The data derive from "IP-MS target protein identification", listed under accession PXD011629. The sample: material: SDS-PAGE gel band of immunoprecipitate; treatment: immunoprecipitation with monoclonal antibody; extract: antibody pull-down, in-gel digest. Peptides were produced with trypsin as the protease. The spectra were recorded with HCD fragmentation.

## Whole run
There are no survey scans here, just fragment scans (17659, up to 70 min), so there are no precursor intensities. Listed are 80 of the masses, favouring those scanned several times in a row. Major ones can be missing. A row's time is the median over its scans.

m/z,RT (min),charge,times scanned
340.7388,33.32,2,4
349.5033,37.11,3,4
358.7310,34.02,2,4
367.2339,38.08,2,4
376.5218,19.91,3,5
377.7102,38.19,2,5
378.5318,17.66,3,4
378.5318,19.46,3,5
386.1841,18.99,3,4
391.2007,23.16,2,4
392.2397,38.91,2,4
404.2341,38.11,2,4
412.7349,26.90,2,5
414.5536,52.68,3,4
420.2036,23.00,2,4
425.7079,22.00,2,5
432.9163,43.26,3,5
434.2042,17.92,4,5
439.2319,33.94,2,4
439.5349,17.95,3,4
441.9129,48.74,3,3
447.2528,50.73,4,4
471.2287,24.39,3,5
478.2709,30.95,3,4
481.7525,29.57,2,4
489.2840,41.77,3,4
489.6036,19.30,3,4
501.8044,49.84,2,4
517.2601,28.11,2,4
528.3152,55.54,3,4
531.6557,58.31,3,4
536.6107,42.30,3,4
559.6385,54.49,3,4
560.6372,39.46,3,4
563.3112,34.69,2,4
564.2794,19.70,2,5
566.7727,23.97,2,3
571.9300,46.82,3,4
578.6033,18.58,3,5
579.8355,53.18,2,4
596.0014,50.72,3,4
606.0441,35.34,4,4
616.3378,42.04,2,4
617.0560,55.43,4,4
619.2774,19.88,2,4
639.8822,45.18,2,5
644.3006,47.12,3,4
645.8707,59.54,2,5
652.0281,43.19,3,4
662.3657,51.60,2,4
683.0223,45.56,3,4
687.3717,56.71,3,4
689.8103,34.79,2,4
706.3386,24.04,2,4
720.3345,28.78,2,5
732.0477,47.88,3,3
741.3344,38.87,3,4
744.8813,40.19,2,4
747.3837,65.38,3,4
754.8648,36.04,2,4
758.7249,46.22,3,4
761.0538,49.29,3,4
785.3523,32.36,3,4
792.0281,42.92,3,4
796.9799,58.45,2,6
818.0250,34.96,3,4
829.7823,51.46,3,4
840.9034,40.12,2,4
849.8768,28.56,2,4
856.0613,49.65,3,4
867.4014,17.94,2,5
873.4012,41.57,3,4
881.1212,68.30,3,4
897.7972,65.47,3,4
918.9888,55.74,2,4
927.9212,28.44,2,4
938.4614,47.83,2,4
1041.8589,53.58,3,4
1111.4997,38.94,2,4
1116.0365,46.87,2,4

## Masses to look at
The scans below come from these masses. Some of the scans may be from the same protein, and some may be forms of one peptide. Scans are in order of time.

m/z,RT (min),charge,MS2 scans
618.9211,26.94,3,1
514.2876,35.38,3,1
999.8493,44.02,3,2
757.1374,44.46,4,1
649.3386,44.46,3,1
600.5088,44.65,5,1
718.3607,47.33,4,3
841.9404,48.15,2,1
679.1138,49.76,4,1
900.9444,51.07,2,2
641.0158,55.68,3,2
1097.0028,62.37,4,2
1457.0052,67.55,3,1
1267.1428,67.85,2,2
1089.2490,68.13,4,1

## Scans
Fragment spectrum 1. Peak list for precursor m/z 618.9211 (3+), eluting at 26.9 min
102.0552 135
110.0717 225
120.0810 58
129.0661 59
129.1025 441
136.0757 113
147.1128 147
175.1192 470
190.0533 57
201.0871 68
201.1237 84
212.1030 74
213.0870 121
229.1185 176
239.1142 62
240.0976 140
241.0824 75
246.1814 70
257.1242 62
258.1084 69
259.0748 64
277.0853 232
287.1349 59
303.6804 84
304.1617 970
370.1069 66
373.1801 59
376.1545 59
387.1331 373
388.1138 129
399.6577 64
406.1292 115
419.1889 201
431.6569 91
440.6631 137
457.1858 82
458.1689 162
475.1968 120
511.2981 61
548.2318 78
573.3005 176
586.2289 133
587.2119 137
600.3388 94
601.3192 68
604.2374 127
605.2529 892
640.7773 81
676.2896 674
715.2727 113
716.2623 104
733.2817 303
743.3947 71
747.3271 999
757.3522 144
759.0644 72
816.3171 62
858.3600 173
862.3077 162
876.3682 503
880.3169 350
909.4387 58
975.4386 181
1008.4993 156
Matched peaks: 175.1192 = y_1 | 304.1617 = y_2 | 419.1889 = y_3 | 548.2318 = y_4 | 605.2529 = y_5 | 676.2896 = y_6 | 747.3271 = y_7 | 876.3682 = y_8 | 975.4386 = y_9 | 257.1242 = b_2 | 475.1968 = b_4 | 604.2374 = b_5 | 733.2817 = b_6 | 880.3169 = b_7 | 287.1349 = y_2-NH3 | 858.3600 = y_8-H2O | 239.1142 = b_2-H2O | 240.0976 = b_2-NH3 | 387.1331 = b_3-NH3 | 457.1858 = b_4-H2O | 458.1689 = b_4-NH3 | 586.2289 = b_5-H2O | 587.2119 = b_5-NH3 | 715.2727 = b_6-H2O | 716.2623 = b_6-NH3 | 816.3171 = b_7-CH4SO | 862.3077 = b_7-H2O | 129.0661 = internal AG | 201.0871 = internal AE | 201.1237 = internal VE-CO | 229.1185 = internal VE | 258.1084 = internal AGE | 259.0748 = internal EM[Oxidation]-H2O | 277.0853 = internal EM[Oxidation] | 376.1545 = internal EM[Oxidation]V | 406.1292 = internal EEM[Oxidation] | 102.0552 = immonium E
Plausible peptides:
  QQM[Oxidation]AEEM[Oxidation]VEAAGEDER - 99%

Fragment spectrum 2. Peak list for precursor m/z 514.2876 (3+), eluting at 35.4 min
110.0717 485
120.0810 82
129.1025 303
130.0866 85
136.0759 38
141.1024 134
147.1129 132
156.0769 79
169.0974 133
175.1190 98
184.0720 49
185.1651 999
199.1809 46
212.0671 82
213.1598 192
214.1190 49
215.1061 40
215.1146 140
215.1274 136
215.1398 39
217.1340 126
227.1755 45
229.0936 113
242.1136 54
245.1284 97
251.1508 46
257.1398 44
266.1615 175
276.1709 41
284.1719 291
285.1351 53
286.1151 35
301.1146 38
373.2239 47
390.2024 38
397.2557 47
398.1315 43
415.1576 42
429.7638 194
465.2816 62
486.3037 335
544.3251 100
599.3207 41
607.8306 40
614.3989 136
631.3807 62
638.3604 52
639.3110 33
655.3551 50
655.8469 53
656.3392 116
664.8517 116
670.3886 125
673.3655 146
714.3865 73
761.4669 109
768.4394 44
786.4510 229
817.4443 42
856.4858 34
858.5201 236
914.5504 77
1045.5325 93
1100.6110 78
Matched peaks: 147.1129 = y_1 | 284.1719 = y_2 | 397.2557 = y_3 | 544.3251 = y_4 | 673.3655 = y_5 | 786.4510 = y_6 | 914.5504 = y_7 | 1100.6110 = y_9 | 607.8306 = y_10^2+ | 664.8517 = y_11^2+ | 714.3865 = y_12^2+ | 213.1598 = b_2 | 129.1025 = y_1-H2O | 130.0866 = y_1-NH3 | 266.1615 = y_2-H2O | 655.3551 = y_5-H2O | 656.3392 = y_5-NH3 | 768.4394 = y_6-H2O | 599.3207 = y_10-NH3^2+ | 655.8469 = y_11-H2O^2+ | 185.1651 = a_2 | 214.1190 = internal VN | 229.0936 = internal NN | 251.1508 = internal LH | 286.1151 = internal NNG | 301.1146 = internal NGE | 390.2024 = internal LEF | 415.1576 = internal NNGE | 110.0717 = immonium H | 120.0810 = immonium F
Plausible peptides:
  LVNNGEKLEFLHK - 99%

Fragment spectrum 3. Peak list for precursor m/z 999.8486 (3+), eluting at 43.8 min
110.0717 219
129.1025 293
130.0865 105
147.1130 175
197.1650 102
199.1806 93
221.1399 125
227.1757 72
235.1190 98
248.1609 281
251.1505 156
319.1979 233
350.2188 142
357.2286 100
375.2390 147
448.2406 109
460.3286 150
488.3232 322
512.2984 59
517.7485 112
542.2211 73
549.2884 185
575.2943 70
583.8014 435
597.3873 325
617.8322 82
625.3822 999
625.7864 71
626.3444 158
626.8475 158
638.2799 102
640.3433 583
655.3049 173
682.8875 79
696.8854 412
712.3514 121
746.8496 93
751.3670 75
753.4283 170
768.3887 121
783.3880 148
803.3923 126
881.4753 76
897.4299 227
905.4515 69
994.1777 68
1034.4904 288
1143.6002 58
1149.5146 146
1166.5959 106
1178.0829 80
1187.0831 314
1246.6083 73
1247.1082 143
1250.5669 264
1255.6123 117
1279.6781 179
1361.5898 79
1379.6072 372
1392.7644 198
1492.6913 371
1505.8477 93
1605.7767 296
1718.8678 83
Matched peaks: 147.1130 = y_1 | 248.1609 = y_2 | 319.1979 = y_3 | 448.2406 = y_4 | 549.2884 = y_5 | 712.3514 = y_6 | 783.3880 = y_7 | 897.4299 = y_8 | 1034.4904 = y_9 | 517.7485 = y_9^2+ | 1149.5146 = y_10 | 1250.5669 = y_11 | 625.7864 = y_11^2+ | 1379.6072 = y_12 | 1492.6913 = y_13 | 746.8496 = y_13^2+ | 1605.7767 = y_14 | 803.3923 = y_14^2+ | 1718.8678 = y_15 | 1187.0831 = y_21^2+ | 1255.6123 = y_22^2+ | 375.2390 = b_3 | 488.3232 = b_4 | 625.3822 = b_5 | 1166.5959 = b_10 | 583.8014 = b_10^2+ | 1279.6781 = b_11 | 640.3433 = b_11^2+ | 1392.7644 = b_12 | 696.8854 = b_12^2+ | 1505.8477 = b_13 | 753.4283 = b_13^2+ | 1143.6002 = b_20^2+ | 129.1025 = y_1-H2O | 130.0865 = y_1-NH3 | 1361.5898 = y_12-H2O | 1178.0829 = y_21-H2O^2+ | 1246.6083 = y_22-H2O^2+ | 1247.1082 = y_22-NH3^2+ | 357.2286 = b_3-H2O | 460.3286 = a_4 | 597.3873 = a_5 | 994.1777 = p-NH3^3+ | 199.1806 = internal LI-CO | 227.1757 = internal LI | 235.1190 = internal HP | 251.1505 = internal IH | 350.2188 = internal VIH | 542.2211 = internal PESNN | 655.3049 = internal PESNNL | 110.0717 = immonium H
Plausible peptides:
  KFVIHPESNNLIIIETDHNAYTEATK - 99%

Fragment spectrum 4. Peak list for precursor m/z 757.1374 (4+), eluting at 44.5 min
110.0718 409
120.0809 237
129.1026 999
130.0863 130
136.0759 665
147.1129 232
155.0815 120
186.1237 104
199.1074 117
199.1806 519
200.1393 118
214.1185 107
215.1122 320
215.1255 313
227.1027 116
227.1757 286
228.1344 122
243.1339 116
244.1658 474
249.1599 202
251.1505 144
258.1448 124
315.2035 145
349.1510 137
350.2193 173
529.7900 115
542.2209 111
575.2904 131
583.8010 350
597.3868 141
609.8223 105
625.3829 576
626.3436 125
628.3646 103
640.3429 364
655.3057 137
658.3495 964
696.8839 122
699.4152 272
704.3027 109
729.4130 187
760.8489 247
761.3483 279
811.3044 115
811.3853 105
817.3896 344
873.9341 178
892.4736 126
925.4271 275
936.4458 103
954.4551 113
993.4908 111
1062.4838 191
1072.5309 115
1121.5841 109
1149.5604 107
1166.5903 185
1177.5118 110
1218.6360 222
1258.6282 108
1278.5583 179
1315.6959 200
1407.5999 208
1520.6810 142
Matched peaks: 147.1129 = y_1 | 811.3853 = y_7 | 925.4271 = y_8 | 1062.4838 = y_9 | 1177.5118 = y_10 | 1278.5583 = y_11 | 1407.5999 = y_12 | 704.3027 = y_12^2+ | 1520.6810 = y_13 | 760.8489 = y_13^2+ | 817.3896 = y_14^2+ | 873.9341 = y_15^2+ | 625.3829 = b_5 | 1166.5903 = b_10 | 583.8010 = b_10^2+ | 640.3429 = b_11^2+ | 696.8839 = b_12^2+ | 129.1026 = y_1-H2O | 130.0863 = y_1-NH3 | 258.1448 = y_2-H2O | 1149.5604 = b_10-NH3 | 575.2904 = b_10-NH3^2+ | 597.3868 = a_5 | 199.1074 = internal PE-CO | 199.1806 = internal LI-CO | 200.1393 = internal NL-CO | 227.1027 = internal PE | 227.1757 = internal LI | 228.1344 = internal NL | 243.1339 = internal IE | 251.1505 = internal IH | 349.1510 = internal NAY | 350.2193 = internal VIH | 542.2209 = internal PESNN | 655.3057 = internal PESNNL | 110.0718 = immonium H | 120.0809 = immonium F | 136.0759 = immonium Y | 761.3483 = y_13^2+ iso1
Plausible peptides:
  KFVIHPESNNLIIIETDHNAYTEAT[Formyl]K - 30%
  KFVIHPESNNLIIIETDHNAYT[Formyl]EATK - 10%
Positional isomers that this scan does not fully resolve.

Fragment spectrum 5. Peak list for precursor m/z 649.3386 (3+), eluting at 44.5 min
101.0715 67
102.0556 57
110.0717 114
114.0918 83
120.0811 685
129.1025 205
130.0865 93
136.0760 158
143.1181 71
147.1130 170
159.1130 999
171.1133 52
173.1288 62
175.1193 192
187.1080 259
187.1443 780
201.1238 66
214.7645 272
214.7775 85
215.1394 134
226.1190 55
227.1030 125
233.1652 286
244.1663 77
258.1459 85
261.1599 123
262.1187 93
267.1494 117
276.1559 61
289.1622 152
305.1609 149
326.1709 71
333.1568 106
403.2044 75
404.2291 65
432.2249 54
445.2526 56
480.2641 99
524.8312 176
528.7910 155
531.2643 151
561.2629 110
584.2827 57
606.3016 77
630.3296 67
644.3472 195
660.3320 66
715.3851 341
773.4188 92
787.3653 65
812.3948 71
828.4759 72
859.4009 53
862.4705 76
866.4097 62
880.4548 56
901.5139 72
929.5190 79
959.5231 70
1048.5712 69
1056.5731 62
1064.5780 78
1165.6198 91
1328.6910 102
Matched peaks: 147.1130 = y_1 | 276.1559 = y_2 | 561.2629 = y_5 | 660.3320 = y_6 | 773.4188 = y_7 | 901.5139 = y_8 | 1064.5780 = y_9 | 1165.6198 = y_10 | 1328.6910 = y_11 | 880.4548 = y_16^2+ | 187.1080 = b_2 | 258.1459 = b_3 | 129.1025 = y_1-H2O | 130.0865 = y_1-NH3 | 159.1130 = a_2 | 262.1187 = internal GGF | 333.1568 = internal AGGF | 102.0556 = immonium E | 120.0811 = immonium F | 136.0760 = immonium Y
Plausible peptides:
  SVAGGFVYTYKLVNNGEK - 99%
Apparently also in the isolation window: FIADGGPEVETIALQNNR (3+), giving 175.1193 = y_1 | 261.1599 = b_2 | 289.1622 = y_2 | 403.2044 = y_3 | 531.2643 = y_4 | 644.3472 = y_5 | 715.3851 = y_6 | 787.3653 = b_8 | 828.4759 = y_7 | 929.5190 = y_8

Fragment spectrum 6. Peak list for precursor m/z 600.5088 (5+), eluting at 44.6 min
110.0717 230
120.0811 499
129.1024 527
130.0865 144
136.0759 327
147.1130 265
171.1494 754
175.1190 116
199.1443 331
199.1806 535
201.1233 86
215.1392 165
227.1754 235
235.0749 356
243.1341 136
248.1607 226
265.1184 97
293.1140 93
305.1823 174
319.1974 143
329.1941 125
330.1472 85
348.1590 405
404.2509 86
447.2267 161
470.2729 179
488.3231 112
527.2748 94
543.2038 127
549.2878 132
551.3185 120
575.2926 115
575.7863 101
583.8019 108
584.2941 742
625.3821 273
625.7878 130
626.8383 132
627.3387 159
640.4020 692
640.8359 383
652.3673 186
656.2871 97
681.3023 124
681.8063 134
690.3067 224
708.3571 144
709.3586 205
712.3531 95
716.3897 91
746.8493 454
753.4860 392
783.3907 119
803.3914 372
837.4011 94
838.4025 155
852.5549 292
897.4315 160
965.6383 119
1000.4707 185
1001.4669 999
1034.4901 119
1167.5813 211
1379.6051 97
Compared with scan 3, this peptide measures about 0.98 Da heavier. Shared peaks include scan 3's y_6, y_7, y_8, y_9, y_11^2+, y_12, y_13^2+ and y_14^2+. Shifted by that mass, divided by the ion's charge: that scan's b_10 to 1167.5813, b_10^2+ to 584.2941, b_11^2+ to 640.8359.
Matched peaks: 147.1130 = y_1 | 248.1607 = y_2 | 319.1974 = y_3 | 549.2878 = y_5 | 712.3531 = y_6 | 783.3907 = y_7 | 897.4315 = y_8 | 1034.4901 = y_9 | 625.7878 = y_11^2+ | 1379.6051 = y_12 | 690.3067 = y_12^2+ | 746.8493 = y_13^2+ | 803.3914 = y_14^2+ | 488.3231 = b_4 | 625.3821 = b_5 | 527.2748 = b_9^2+ | 1167.5813 = b_10 | 584.2941 = b_10^2+ | 640.8359 = b_11^2+ | 129.1024 = y_1-H2O | 130.0865 = y_1-NH3 | 681.3023 = y_12-H2O^2+ | 575.2926 = b_10-H2O^2+ | 199.1806 = internal LI-CO | 215.1392 = internal IE-CO | 227.1754 = internal LI | 243.1341 = internal IE | 265.1184 = internal YT | 543.2038 = internal PESN[Deamidated]N | 656.2871 = internal PESN[Deamidated]NL | 110.0717 = immonium H | 120.0811 = immonium F | 136.0759 = immonium Y | 681.8063 = y_12-H2O^2+ iso1
Plausible peptides:
  KFVIHPESN[Deamidated]NLIIIETDHNAYTEATK - 70%
  KFVIHPESNN[Deamidated]LIIIETDHNAYTEATK - 25%
Positional isomers that this scan does not fully resolve.

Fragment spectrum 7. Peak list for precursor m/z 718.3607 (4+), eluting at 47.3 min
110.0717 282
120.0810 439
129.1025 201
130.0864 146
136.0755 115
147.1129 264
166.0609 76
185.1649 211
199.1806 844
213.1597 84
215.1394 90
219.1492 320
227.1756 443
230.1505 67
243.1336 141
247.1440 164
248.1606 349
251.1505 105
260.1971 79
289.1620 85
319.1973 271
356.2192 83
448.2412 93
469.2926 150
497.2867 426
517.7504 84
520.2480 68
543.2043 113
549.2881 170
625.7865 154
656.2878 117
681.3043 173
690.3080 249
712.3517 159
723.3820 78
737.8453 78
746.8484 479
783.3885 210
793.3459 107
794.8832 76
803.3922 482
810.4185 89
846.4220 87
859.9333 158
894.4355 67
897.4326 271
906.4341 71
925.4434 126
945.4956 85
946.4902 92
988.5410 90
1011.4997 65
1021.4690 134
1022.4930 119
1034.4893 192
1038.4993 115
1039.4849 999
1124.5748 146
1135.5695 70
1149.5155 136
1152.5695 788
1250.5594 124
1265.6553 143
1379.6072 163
Compared with scan 3, this peptide measures about 127.11 Da lighter. Recurring here: scan 3's y_9, y_9^2+, y_10, y_11, y_11^2+, y_12, y_13^2+ and y_14^2+. Shifted by that mass, divided by the ion's charge: scan 3's b_10 to 1039.4849 (b_9 here), b_10^2+ to 520.2480 (b_9^2+ here), b_11 to 1152.5695 (b_10 here), b_12 to 1265.6553 (b_11 here).
Matched peaks: 147.1129 = y_1 | 248.1606 = y_2 | 319.1973 = y_3 | 448.2412 = y_4 | 549.2881 = y_5 | 712.3517 = y_6 | 783.3885 = y_7 | 897.4326 = y_8 | 1034.4893 = y_9 | 517.7504 = y_9^2+ | 1149.5155 = y_10 | 1250.5594 = y_11 | 625.7865 = y_11^2+ | 1379.6072 = y_12 | 690.3080 = y_12^2+ | 746.8484 = y_13^2+ | 803.3922 = y_14^2+ | 859.9333 = y_15^2+ | 247.1440 = b_2 | 497.2867 = b_4 | 723.3820 = b_6 | 810.4185 = b_7 | 925.4434 = b_8 | 1039.4849 = b_9 | 520.2480 = b_9^2+ | 1152.5695 = b_10 | 1265.6553 = b_11 | 129.1025 = y_1-H2O | 130.0864 = y_1-NH3 | 230.1505 = y_2-H2O | 681.3043 = y_12-H2O^2+ | 737.8453 = y_13-H2O^2+ | 794.8832 = y_14-NH3^2+ | 1022.4930 = y_18-NH3^2+ | 1021.4690 = b_9-H2O | 219.1492 = a_2 | 469.2926 = a_4 | 1124.5748 = a_10 | 185.1649 = internal VI-CO | 199.1806 = internal LI-CO | 213.1597 = internal VI | 215.1394 = internal IE-CO | 227.1756 = internal LI | 243.1336 = internal IE | 251.1505 = internal IH | 356.2192 = internal IIE | 543.2043 = internal PESN[Deamidated]N | 656.2878 = internal PESN[Deamidated]NL | 110.0717 = immonium H | 120.0810 = immonium F | 136.0755 = immonium Y
Plausible peptides:
  FVIHPESN[Deamidated]NLIIIETDHNAYTEATK - 90%
  FVIHPESNN[Deamidated]LIIIETDHNAYTEATK - 10%
Positional isomers that this scan does not fully resolve.

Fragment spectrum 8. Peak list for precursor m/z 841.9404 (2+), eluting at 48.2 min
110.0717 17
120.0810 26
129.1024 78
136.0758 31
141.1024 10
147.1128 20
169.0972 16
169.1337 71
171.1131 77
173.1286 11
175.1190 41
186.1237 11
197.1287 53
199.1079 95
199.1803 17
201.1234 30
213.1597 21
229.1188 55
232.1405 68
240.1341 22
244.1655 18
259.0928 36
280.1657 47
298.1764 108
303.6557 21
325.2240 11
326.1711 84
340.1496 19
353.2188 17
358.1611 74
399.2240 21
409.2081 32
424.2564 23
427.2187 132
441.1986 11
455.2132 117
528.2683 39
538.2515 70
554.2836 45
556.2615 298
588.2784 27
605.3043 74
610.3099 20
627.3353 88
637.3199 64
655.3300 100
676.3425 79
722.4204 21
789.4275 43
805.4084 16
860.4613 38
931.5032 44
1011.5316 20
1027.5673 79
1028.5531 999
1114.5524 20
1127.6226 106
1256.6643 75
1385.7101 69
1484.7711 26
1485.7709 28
Matched peaks: 175.1190 = y_1 | 232.1405 = y_2 | 605.3043 = y_5 | 676.3425 = y_6 | 789.4275 = y_7 | 860.4613 = y_8 | 931.5032 = y_9 | 1028.5531 = y_10 | 1127.6226 = y_11 | 1256.6643 = y_12 | 1385.7101 = y_13 | 1484.7711 = y_14 | 199.1079 = b_2 | 298.1764 = b_3 | 427.2187 = b_4 | 556.2615 = b_5 | 655.3300 = b_6 | 588.2784 = y_5-NH3 | 1011.5316 = y_10-NH3 | 280.1657 = b_3-H2O | 409.2081 = b_4-H2O | 538.2515 = b_5-H2O | 637.3199 = b_6-H2O | 805.4084 = b_8-H2O | 171.1131 = a_2 | 399.2240 = a_4 | 528.2683 = a_5 | 627.3353 = a_6 | 141.1024 = internal PA-CO | 169.0972 = internal PA | 169.1337 = internal PV-CO | 197.1287 = internal PV | 201.1234 = internal VE-CO | 229.1188 = internal VE | 240.1341 = internal PAA | 259.0928 = internal EE | 326.1711 = internal PVE | 340.1496 = internal VEE-H2O | 353.2188 = internal PAAI | 358.1611 = internal VEE | 424.2564 = internal PAAIA | 455.2132 = internal PVEE | 554.2836 = internal PVEEV | 120.0810 = immonium F | 1485.7709 = y_14 iso1
Plausible peptides:
  TPVEEVPAAIAPFQ[Deamidated]GR - 95%

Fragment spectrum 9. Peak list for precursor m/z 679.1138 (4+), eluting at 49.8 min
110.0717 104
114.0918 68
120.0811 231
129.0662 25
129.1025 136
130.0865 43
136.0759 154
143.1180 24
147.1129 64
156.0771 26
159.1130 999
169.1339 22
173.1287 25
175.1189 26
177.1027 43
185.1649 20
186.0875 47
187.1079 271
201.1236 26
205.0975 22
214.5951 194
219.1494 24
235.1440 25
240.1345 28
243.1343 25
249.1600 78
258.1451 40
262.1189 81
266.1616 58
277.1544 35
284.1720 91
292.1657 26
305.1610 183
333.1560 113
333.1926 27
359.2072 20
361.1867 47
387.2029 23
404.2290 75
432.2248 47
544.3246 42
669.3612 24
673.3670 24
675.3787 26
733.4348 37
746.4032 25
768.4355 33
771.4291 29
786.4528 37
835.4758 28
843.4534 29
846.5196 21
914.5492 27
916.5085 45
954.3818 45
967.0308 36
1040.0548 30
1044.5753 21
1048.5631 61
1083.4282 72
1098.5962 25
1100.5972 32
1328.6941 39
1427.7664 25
Relative to scan 5, this peptide measures about 767.43 Da heavier. Shared peaks include scan 5's b_2, b_3 and y_1. Shifted by that mass: scan 5's y_5 to 1328.6941 (y_11 here), y_6 to 1427.7664 (y_12 here).
Matched peaks: 147.1129 = y_1 | 284.1720 = y_2 | 544.3246 = y_4 | 673.3670 = y_5 | 786.4528 = y_6 | 914.5492 = y_7 | 1328.6941 = y_11 | 1427.7664 = y_12 | 916.5085 = y_15^2+ | 967.0308 = y_16^2+ | 1048.5631 = y_17^2+ | 187.1079 = b_2 | 258.1451 = b_3 | 129.1025 = y_1-H2O | 130.0865 = y_1-NH3 | 266.1616 = y_2-H2O | 768.4355 = y_6-H2O | 1040.0548 = y_17-NH3^2+ | 240.1345 = b_3-H2O | 159.1130 = a_2 | 129.0662 = internal AG | 177.1027 = internal GF-CO | 186.0875 = internal AGG | 205.0975 = internal GF | 243.1343 = internal LE | 262.1189 = internal GGF | 292.1657 = internal YK | 333.1560 = internal AGGF | 361.1867 = internal GGFV | 110.0717 = immonium H | 120.0811 = immonium F | 136.0759 = immonium Y
Plausible peptides:
  SVAGGFVYTYKLVNNGEKLEFLHK - 99%

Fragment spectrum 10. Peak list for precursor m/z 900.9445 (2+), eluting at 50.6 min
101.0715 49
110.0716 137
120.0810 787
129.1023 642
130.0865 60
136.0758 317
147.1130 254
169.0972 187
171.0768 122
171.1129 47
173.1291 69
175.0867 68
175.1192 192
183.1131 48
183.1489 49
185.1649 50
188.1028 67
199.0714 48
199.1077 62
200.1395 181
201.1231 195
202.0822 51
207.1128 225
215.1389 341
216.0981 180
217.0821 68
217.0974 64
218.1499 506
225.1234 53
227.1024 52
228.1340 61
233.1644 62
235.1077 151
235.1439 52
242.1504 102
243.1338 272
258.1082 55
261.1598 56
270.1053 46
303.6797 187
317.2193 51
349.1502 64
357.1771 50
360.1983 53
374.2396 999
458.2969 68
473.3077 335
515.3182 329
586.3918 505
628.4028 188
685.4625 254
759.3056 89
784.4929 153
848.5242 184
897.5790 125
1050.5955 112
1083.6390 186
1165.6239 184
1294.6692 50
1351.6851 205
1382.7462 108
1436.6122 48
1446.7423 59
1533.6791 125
Matched peaks: 147.1130 = y_1 | 218.1499 = y_2 | 317.2193 = y_3 | 374.2396 = y_4 | 473.3077 = y_5 | 586.3918 = y_6 | 685.4625 = y_7 | 848.5242 = y_8 | 1050.5955 = y_9 | 1165.6239 = y_10 | 1294.6692 = y_11 | 1351.6851 = y_12 | 235.1077 = b_2 | 349.1502 = b_3 | 129.1023 = y_1-H2O | 130.0865 = y_1-NH3 | 200.1395 = y_2-H2O | 201.1231 = y_2-NH3 | 217.0974 = b_2-H2O | 207.1128 = a_2 | 171.1129 = internal VA | 188.1028 = internal NT-CO | 202.0822 = internal SN | 216.0981 = internal NT | 228.1340 = internal GVA | 120.0810 = immonium F | 136.0758 = immonium Y
Plausible peptides:
  FSNTGEDW[Oxidation]YVLVGVAK - 90%

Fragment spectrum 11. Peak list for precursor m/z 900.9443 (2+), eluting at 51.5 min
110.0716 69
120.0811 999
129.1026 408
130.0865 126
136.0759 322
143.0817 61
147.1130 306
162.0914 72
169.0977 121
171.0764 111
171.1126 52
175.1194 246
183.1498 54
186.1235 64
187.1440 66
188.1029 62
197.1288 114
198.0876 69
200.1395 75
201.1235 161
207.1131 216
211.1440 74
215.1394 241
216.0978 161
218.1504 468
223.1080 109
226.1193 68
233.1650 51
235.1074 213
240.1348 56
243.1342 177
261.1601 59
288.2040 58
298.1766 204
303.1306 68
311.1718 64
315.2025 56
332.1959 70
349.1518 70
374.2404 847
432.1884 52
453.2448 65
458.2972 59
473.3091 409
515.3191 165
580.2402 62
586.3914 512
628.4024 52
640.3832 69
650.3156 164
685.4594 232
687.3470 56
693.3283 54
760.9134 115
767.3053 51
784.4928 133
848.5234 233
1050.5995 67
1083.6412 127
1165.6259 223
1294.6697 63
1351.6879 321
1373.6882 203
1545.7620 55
Same precursor as scan 10. Shared peaks include that scan's y_5, y_6, y_7, y_8, y_9, y_10, y_11 and y_12.
Matched peaks: 147.1130 = y_1 | 218.1504 = y_2 | 374.2404 = y_4 | 473.3091 = y_5 | 586.3914 = y_6 | 685.4594 = y_7 | 848.5234 = y_8 | 1050.5995 = y_9 | 1165.6259 = y_10 | 1294.6697 = y_11 | 1351.6879 = y_12 | 235.1074 = b_2 | 349.1518 = b_3 | 129.1026 = y_1-H2O | 130.0865 = y_1-NH3 | 200.1395 = y_2-H2O | 201.1235 = y_2-NH3 | 432.1884 = b_4-H2O | 207.1131 = a_2 | 171.1126 = internal VA | 188.1029 = internal NT-CO | 198.0876 = internal NT-H2O | 216.0978 = internal NT | 303.1306 = internal SNT | 580.2402 = internal DW[Oxidation]YV | 120.0811 = immonium F | 136.0759 = immonium Y
Plausible peptides:
  FSNTGEDW[Oxidation]YVLVGVAK - 90%

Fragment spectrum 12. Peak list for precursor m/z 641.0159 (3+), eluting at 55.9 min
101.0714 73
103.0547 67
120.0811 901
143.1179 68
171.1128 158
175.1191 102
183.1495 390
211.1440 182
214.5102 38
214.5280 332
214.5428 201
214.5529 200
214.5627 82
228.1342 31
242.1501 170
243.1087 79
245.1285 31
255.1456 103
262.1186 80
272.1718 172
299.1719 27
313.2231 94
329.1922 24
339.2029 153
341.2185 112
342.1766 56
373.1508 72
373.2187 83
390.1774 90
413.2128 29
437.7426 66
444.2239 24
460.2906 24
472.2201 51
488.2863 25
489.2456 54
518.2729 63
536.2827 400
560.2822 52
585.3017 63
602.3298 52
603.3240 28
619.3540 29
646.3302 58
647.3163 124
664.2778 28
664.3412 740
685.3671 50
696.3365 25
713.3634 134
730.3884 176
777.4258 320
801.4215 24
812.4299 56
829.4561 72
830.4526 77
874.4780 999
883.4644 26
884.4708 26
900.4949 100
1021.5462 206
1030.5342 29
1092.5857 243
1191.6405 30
Matched peaks: 175.1191 = y_1 | 272.1718 = y_2 | 373.2187 = y_3 | 536.2827 = y_4 | 664.3412 = y_5 | 777.4258 = y_6 | 874.4780 = y_7 | 437.7426 = y_7^2+ | 1021.5462 = y_8 | 1092.5857 = y_9 | 603.3240 = y_16^3+ | 171.1128 = b_2 | 242.1501 = b_3 | 341.2185 = b_4 | 488.2863 = b_5 | 602.3298 = b_6 | 730.3884 = b_7 | 829.4561 = b_8 | 900.4949 = b_9 | 255.1456 = y_2-NH3 | 518.2729 = y_4-H2O | 646.3302 = y_5-H2O | 647.3163 = y_5-NH3 | 585.3017 = b_6-NH3 | 713.3634 = b_7-NH3 | 812.4299 = b_8-NH3 | 883.4644 = b_9-NH3 | 1030.5342 = b_10-NH3 | 143.1179 = a_2 | 313.2231 = a_4 | 460.2906 = a_5 | 183.1495 = internal PL-CO | 211.1440 = internal PL | 228.1342 = internal QV | 243.1087 = internal NQ | 245.1285 = internal FP | 262.1186 = internal FN | 299.1719 = internal QVA | 339.2029 = internal PLQ | 342.1766 = internal NQV | 390.1774 = internal FNQ | 413.2128 = internal NQVA | 489.2456 = internal VFNQ | 101.0714 = immonium Q | 120.0811 = immonium F | 830.4526 = b_8 iso1 | 884.4708 = b_9-NH3 iso1
Plausible peptides:
  LGAVFNQVAFPLQYTPR - 99%

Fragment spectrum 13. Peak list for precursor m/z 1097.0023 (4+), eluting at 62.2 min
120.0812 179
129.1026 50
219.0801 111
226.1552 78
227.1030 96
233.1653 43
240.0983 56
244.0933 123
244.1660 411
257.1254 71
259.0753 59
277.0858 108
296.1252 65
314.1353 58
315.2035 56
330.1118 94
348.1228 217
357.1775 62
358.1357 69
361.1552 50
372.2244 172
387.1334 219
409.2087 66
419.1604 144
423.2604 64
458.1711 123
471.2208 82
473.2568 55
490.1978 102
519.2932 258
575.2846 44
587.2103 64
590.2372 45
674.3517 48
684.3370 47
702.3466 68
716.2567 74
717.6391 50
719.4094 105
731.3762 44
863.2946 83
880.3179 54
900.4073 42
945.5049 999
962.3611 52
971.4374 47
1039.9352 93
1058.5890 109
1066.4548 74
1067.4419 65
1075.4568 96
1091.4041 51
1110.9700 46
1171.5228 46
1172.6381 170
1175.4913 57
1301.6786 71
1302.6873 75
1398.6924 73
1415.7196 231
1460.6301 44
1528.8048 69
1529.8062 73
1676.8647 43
Matched peaks: 244.1660 = y_2 | 315.2035 = y_3 | 372.2244 = y_4 | 519.2932 = y_5 | 719.4094 = y_7 | 945.5049 = y_9 | 473.2568 = y_9^2+ | 1058.5890 = y_10 | 1172.6381 = y_11 | 1301.6786 = y_12 | 1415.7196 = y_13 | 1528.8048 = y_14 | 257.1254 = b_2 | 880.3179 = b_7 | 1039.9352 = b_18^2+ | 1075.4568 = b_19^2+ | 1110.9700 = b_20^2+ | 1175.4913 = b_21^2+ | 129.1026 = y_1-H2O | 226.1552 = y_2-H2O | 1398.6924 = y_13-NH3 | 240.0983 = b_2-NH3 | 863.2946 = b_7-NH3 | 962.3611 = b_8-NH3 | 1091.4041 = b_9-NH3 | 1066.4548 = b_19-H2O^2+ | 219.0801 = internal M[Oxidation]A | 227.1030 = internal PE | 244.0933 = internal NE | 259.0753 = internal EM[Oxidation]-H2O | 277.0858 = internal EM[Oxidation] | 296.1252 = internal PES-H2O | 314.1353 = internal PES | 330.1118 = internal AEM[Oxidation]-H2O | 348.1228 = internal AEM[Oxidation] | 357.1775 = internal LNE | 358.1357 = internal NEN | 361.1552 = internal M[Oxidation]AAA | 419.1604 = internal AAEM[Oxidation] | 471.2208 = internal LNEN | 120.0812 = immonium F | 1302.6873 = y_12 iso1 | 1529.8062 = y_14 iso1
Plausible peptides:
  QQMAEEM[Dioxidation]VEAAGEDERELAAEM[Oxidation]AAAFLNENLPESIFGAPK - 20%
  QQM[Dioxidation]AEEMVEAAGEDERELAAEM[Oxidation]AAAFLNENLPESIFGAPK - 20%
Positional isomers that this scan does not fully resolve.

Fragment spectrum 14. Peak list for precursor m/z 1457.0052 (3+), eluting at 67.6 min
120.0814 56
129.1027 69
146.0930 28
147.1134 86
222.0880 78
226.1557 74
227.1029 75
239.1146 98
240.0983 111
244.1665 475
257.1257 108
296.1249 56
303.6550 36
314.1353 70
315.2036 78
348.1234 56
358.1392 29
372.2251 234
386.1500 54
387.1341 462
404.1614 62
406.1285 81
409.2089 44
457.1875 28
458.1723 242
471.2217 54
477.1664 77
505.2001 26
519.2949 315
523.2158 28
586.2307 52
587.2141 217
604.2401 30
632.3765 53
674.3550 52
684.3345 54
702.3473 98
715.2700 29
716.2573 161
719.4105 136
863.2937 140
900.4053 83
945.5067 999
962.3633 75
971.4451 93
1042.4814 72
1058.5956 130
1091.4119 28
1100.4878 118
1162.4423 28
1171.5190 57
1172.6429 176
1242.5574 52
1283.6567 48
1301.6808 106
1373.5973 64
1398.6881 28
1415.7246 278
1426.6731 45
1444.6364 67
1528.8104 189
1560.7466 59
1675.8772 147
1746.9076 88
Matched peaks: 147.1134 = y_1 | 244.1665 = y_2 | 315.2036 = y_3 | 372.2251 = y_4 | 519.2949 = y_5 | 632.3765 = y_6 | 719.4105 = y_7 | 945.5067 = y_9 | 1058.5956 = y_10 | 1172.6429 = y_11 | 1301.6808 = y_12 | 1415.7246 = y_13 | 1528.8104 = y_14 | 1675.8772 = y_15 | 1746.9076 = y_16 | 257.1257 = b_2 | 404.1614 = b_3 | 604.2401 = b_5 | 129.1027 = y_1-H2O | 226.1557 = y_2-H2O | 1283.6567 = y_12-H2O | 1398.6881 = y_13-NH3 | 239.1146 = b_2-H2O | 240.0983 = b_2-NH3 | 386.1500 = b_3-H2O | 387.1341 = b_3-NH3 | 457.1875 = b_4-H2O | 458.1723 = b_4-NH3 | 586.2307 = b_5-H2O | 587.2141 = b_5-NH3 | 715.2700 = b_6-H2O | 716.2573 = b_6-NH3 | 863.2937 = b_7-NH3 | 962.3633 = b_8-NH3 | 1091.4119 = b_9-NH3 | 1162.4423 = b_10-NH3 | 227.1029 = internal PE | 296.1249 = internal PES-H2O | 314.1353 = internal PES | 348.1234 = internal M[Oxidation]AE | 358.1392 = internal NEN | 406.1285 = internal EEM[Oxidation] | 471.2217 = internal LNEN | 477.1664 = internal M[Oxidation]AEE | 505.2001 = internal EEM[Oxidation]V | 120.0814 = immonium F
Plausible peptides:
  QQM[Oxidation]AEEM[Oxidation]VEAAGEDERELAAEMAAAFLNENLPESIFGAPK - 90%

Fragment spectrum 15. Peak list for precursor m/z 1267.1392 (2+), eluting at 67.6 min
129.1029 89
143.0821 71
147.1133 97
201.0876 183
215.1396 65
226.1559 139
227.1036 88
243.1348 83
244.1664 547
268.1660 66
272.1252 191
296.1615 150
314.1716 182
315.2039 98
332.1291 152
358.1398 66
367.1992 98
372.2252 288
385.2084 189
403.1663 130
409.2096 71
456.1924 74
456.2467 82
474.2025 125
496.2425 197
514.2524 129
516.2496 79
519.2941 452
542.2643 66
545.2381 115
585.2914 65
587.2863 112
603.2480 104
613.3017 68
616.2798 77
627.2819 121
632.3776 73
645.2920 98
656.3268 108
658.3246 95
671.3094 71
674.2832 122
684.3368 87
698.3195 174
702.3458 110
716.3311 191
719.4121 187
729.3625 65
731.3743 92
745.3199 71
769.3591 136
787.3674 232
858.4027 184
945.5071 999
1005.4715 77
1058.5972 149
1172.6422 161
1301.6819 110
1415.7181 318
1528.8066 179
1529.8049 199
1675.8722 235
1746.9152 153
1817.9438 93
Compared with scan 14, the neutral mass is about 1835.73 Da lighter. Shared peaks include scan 14's y_9, y_10, y_11, y_12, y_13, y_14, y_15 and y_16.
Matched peaks: 147.1133 = y_1 | 244.1664 = y_2 | 315.2039 = y_3 | 372.2252 = y_4 | 519.2941 = y_5 | 632.3776 = y_6 | 719.4121 = y_7 | 945.5071 = y_9 | 1058.5972 = y_10 | 1172.6422 = y_11 | 1301.6819 = y_12 | 1415.7181 = y_13 | 1528.8066 = y_14 | 1675.8722 = y_15 | 1746.9152 = y_16 | 1817.9438 = y_17 | 243.1348 = b_2 | 314.1716 = b_3 | 385.2084 = b_4 | 514.2524 = b_5 | 645.2920 = b_6 | 716.3311 = b_7 | 787.3674 = b_8 | 858.4027 = b_9 | 1005.4715 = b_10 | 129.1029 = y_1-H2O | 226.1559 = y_2-H2O | 296.1615 = b_3-H2O | 367.1992 = b_4-H2O | 496.2425 = b_5-H2O | 627.2819 = b_6-H2O | 698.3195 = b_7-H2O | 769.3591 = b_8-H2O | 215.1396 = a_2 | 143.0821 = internal AA | 201.0876 = internal AE | 227.1036 = internal PE | 272.1252 = internal AAE | 332.1291 = internal AEM | 358.1398 = internal NEN | 403.1663 = internal AAEM | 1529.8049 = y_14 iso1
Plausible peptides:
  ELAAEMAAAFLNENLPESIFGAPK - 99%

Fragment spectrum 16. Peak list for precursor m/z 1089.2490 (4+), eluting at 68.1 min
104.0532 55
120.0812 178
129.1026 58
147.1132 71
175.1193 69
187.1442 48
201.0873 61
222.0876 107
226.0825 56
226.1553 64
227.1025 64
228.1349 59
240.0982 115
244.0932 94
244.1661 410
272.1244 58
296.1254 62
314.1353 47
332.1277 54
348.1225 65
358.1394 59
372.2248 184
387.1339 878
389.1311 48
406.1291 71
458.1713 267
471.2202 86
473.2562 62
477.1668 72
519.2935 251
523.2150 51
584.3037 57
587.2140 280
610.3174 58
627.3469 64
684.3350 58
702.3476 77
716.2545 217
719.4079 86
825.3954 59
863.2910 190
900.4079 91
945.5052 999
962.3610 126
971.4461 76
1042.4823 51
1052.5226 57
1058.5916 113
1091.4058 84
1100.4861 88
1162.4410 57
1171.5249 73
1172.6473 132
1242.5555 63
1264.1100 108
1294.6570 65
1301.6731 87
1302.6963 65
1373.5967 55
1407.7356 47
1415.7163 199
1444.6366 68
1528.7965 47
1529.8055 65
Matched peaks: 147.1132 = y_1 | 244.1661 = y_2 | 372.2248 = y_4 | 519.2935 = y_5 | 719.4079 = y_7 | 945.5052 = y_9 | 473.2562 = y_9^2+ | 1058.5916 = y_10 | 1301.6731 = y_12 | 1415.7163 = y_13 | 1528.7965 = y_14 | 129.1026 = y_1-H2O | 226.1553 = y_2-H2O | 240.0982 = b_2-NH3 | 387.1339 = b_3-NH3 | 458.1713 = b_4-NH3 | 587.2140 = b_5-NH3 | 716.2545 = b_6-NH3 | 201.0873 = internal AE | 226.0825 = internal NE-H2O | 227.1025 = internal PE | 228.1349 = internal LN | 244.0932 = internal NE | 272.1244 = internal EAA | 296.1254 = internal PES-H2O | 314.1353 = internal PES | 332.1277 = internal AEM | 348.1225 = internal M[Oxidation]AE | 358.1394 = internal NEN | 471.2202 = internal LNEN | 477.1668 = internal M[Oxidation]AEE | 104.0532 = immonium M | 120.0812 = immonium F | 1529.8055 = y_14 iso1
Plausible peptides:
  QQM[Oxidation]AEEMVEAAGEDERELAAEMAAAFLNENLPESIFGAPK via the M+1 peak - 90%

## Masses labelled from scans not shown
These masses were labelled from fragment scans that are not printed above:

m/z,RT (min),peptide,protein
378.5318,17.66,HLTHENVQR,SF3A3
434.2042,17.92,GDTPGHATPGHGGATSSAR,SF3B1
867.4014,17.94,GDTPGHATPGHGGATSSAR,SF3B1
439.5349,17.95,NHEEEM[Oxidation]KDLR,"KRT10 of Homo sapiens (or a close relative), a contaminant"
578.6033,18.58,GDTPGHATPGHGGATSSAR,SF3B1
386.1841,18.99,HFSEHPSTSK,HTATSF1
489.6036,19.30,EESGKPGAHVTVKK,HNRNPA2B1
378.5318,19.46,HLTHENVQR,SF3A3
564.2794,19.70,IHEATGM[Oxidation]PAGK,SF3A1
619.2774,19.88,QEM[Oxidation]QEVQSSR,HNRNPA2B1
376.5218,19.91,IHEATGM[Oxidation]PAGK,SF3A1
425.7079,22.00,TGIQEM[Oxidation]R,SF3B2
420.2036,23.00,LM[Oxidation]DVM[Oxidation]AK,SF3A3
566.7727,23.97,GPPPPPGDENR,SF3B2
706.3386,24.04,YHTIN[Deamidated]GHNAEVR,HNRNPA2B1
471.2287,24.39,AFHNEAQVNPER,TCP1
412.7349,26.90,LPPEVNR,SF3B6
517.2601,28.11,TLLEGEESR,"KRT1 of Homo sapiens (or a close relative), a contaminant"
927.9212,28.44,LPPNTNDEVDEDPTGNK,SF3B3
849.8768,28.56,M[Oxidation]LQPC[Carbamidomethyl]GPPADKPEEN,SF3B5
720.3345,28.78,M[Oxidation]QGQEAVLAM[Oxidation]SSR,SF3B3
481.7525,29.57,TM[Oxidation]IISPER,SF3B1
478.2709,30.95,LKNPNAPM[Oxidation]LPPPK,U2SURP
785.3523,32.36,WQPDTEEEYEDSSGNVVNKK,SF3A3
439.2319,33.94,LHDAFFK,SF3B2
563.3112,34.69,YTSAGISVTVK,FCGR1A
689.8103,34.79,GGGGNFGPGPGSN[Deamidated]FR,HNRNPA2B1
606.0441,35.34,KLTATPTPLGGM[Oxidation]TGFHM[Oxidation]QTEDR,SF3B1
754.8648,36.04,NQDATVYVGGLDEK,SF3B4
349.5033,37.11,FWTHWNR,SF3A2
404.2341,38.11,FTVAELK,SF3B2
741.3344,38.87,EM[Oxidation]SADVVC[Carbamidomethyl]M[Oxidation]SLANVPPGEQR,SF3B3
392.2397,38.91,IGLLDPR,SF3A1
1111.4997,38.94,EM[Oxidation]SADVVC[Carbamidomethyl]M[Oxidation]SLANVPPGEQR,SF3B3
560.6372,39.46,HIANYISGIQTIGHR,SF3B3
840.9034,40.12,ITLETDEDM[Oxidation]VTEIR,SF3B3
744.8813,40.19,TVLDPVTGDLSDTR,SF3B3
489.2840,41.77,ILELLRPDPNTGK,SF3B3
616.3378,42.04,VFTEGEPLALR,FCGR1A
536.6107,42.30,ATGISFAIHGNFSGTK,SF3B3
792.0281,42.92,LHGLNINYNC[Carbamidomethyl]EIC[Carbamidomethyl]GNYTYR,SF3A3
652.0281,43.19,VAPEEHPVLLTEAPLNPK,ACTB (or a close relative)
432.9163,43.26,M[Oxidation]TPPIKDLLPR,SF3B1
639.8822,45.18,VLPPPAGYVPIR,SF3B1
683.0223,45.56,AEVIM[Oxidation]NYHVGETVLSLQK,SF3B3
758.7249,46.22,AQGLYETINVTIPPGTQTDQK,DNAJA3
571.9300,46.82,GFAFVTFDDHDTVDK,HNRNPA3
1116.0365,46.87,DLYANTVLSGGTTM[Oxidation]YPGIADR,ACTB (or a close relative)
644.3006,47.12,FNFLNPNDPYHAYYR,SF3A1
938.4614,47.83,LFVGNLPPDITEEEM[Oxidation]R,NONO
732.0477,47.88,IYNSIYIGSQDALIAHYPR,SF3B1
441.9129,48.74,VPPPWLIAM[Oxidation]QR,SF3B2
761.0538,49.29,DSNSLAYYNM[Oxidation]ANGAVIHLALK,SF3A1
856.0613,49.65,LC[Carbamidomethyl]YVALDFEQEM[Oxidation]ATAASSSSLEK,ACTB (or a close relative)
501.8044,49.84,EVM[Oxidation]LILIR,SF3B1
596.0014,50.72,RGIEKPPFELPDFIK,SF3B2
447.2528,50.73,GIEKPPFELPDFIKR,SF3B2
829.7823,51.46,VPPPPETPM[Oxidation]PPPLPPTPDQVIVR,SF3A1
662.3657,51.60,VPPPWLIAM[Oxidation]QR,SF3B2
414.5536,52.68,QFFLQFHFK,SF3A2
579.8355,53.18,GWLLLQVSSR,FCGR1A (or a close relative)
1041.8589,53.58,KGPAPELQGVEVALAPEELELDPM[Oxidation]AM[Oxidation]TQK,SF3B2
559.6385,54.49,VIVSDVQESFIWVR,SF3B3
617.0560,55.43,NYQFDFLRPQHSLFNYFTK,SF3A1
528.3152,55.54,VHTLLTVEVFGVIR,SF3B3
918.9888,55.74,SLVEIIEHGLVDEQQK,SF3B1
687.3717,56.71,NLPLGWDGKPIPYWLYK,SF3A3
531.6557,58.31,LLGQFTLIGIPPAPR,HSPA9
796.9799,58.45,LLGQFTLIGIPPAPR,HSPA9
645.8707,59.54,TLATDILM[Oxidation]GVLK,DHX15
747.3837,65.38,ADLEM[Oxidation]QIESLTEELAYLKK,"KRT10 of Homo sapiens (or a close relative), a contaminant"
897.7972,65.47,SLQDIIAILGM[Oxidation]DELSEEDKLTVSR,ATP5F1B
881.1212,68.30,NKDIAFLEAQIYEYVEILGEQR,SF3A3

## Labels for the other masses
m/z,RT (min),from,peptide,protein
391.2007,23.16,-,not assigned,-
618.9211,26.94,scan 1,QQM[Oxidation]AEEM[Oxidation]VEAAGEDER,SF3B3
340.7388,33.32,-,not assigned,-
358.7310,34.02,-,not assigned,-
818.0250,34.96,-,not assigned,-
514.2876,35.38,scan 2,LVNNGEKLEFLHK,SF3B3
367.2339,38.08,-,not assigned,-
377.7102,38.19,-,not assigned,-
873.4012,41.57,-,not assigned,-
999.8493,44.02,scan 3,KFVIHPESNNLIIIETDHNAYTEATK,SF3B3
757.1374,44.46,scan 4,KFVIHPESNNLIIIETDHNAYTEAT[Formyl]K (only a guess),"SF3B3, if the peptide is right"
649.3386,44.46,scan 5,SVAGGFVYTYKLVNNGEK,SF3B3
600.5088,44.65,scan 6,KFVIHPESN[Deamidated]NLIIIETDHNAYTEATK (site uncertain),SF3B3
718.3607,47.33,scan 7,FVIHPESN[Deamidated]NLIIIETDHNAYTEATK (site uncertain),SF3B3
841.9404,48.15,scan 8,TPVEEVPAAIAPFQ[Deamidated]GR,SF3B3
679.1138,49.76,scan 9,SVAGGFVYTYKLVNNGEKLEFLHK,SF3B3
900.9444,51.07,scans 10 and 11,FSNTGEDW[Oxidation]YVLVGVAK,SF3B3
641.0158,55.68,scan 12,LGAVFNQVAFPLQYTPR,SF3B3
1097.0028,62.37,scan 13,QQMAEEM[Dioxidation]VEAAGEDERELAAEM[Oxidation]AAAFLNENLPESIFGAPK (only a guess),"SF3B3, if the peptide is right"
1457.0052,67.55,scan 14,QQM[Oxidation]AEEM[Oxidation]VEAAGEDERELAAEMAAAFLNENLPESIFGAPK,SF3B3
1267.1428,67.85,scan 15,ELAAEMAAAFLNENLPESIFGAPK,SF3B3
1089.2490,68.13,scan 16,QQM[Oxidation]AEEMVEAAGEDERELAAEMAAAFLNENLPESIFGAPK via the M+1 peak,SF3B3

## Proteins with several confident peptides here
- Scans 1, 2, 3, 5, 6, 7, 8, 9, 10, 11, 12, 14, 15 and 16: 11 peptides of Splicing factor 3B subunit 3 (SF3B3, Q15393, Homo sapiens). These scans cover residues 770-812, 817-856, 896-911 and 919-958 of its 1217 residues. Scans 4 and 13 may belong here too.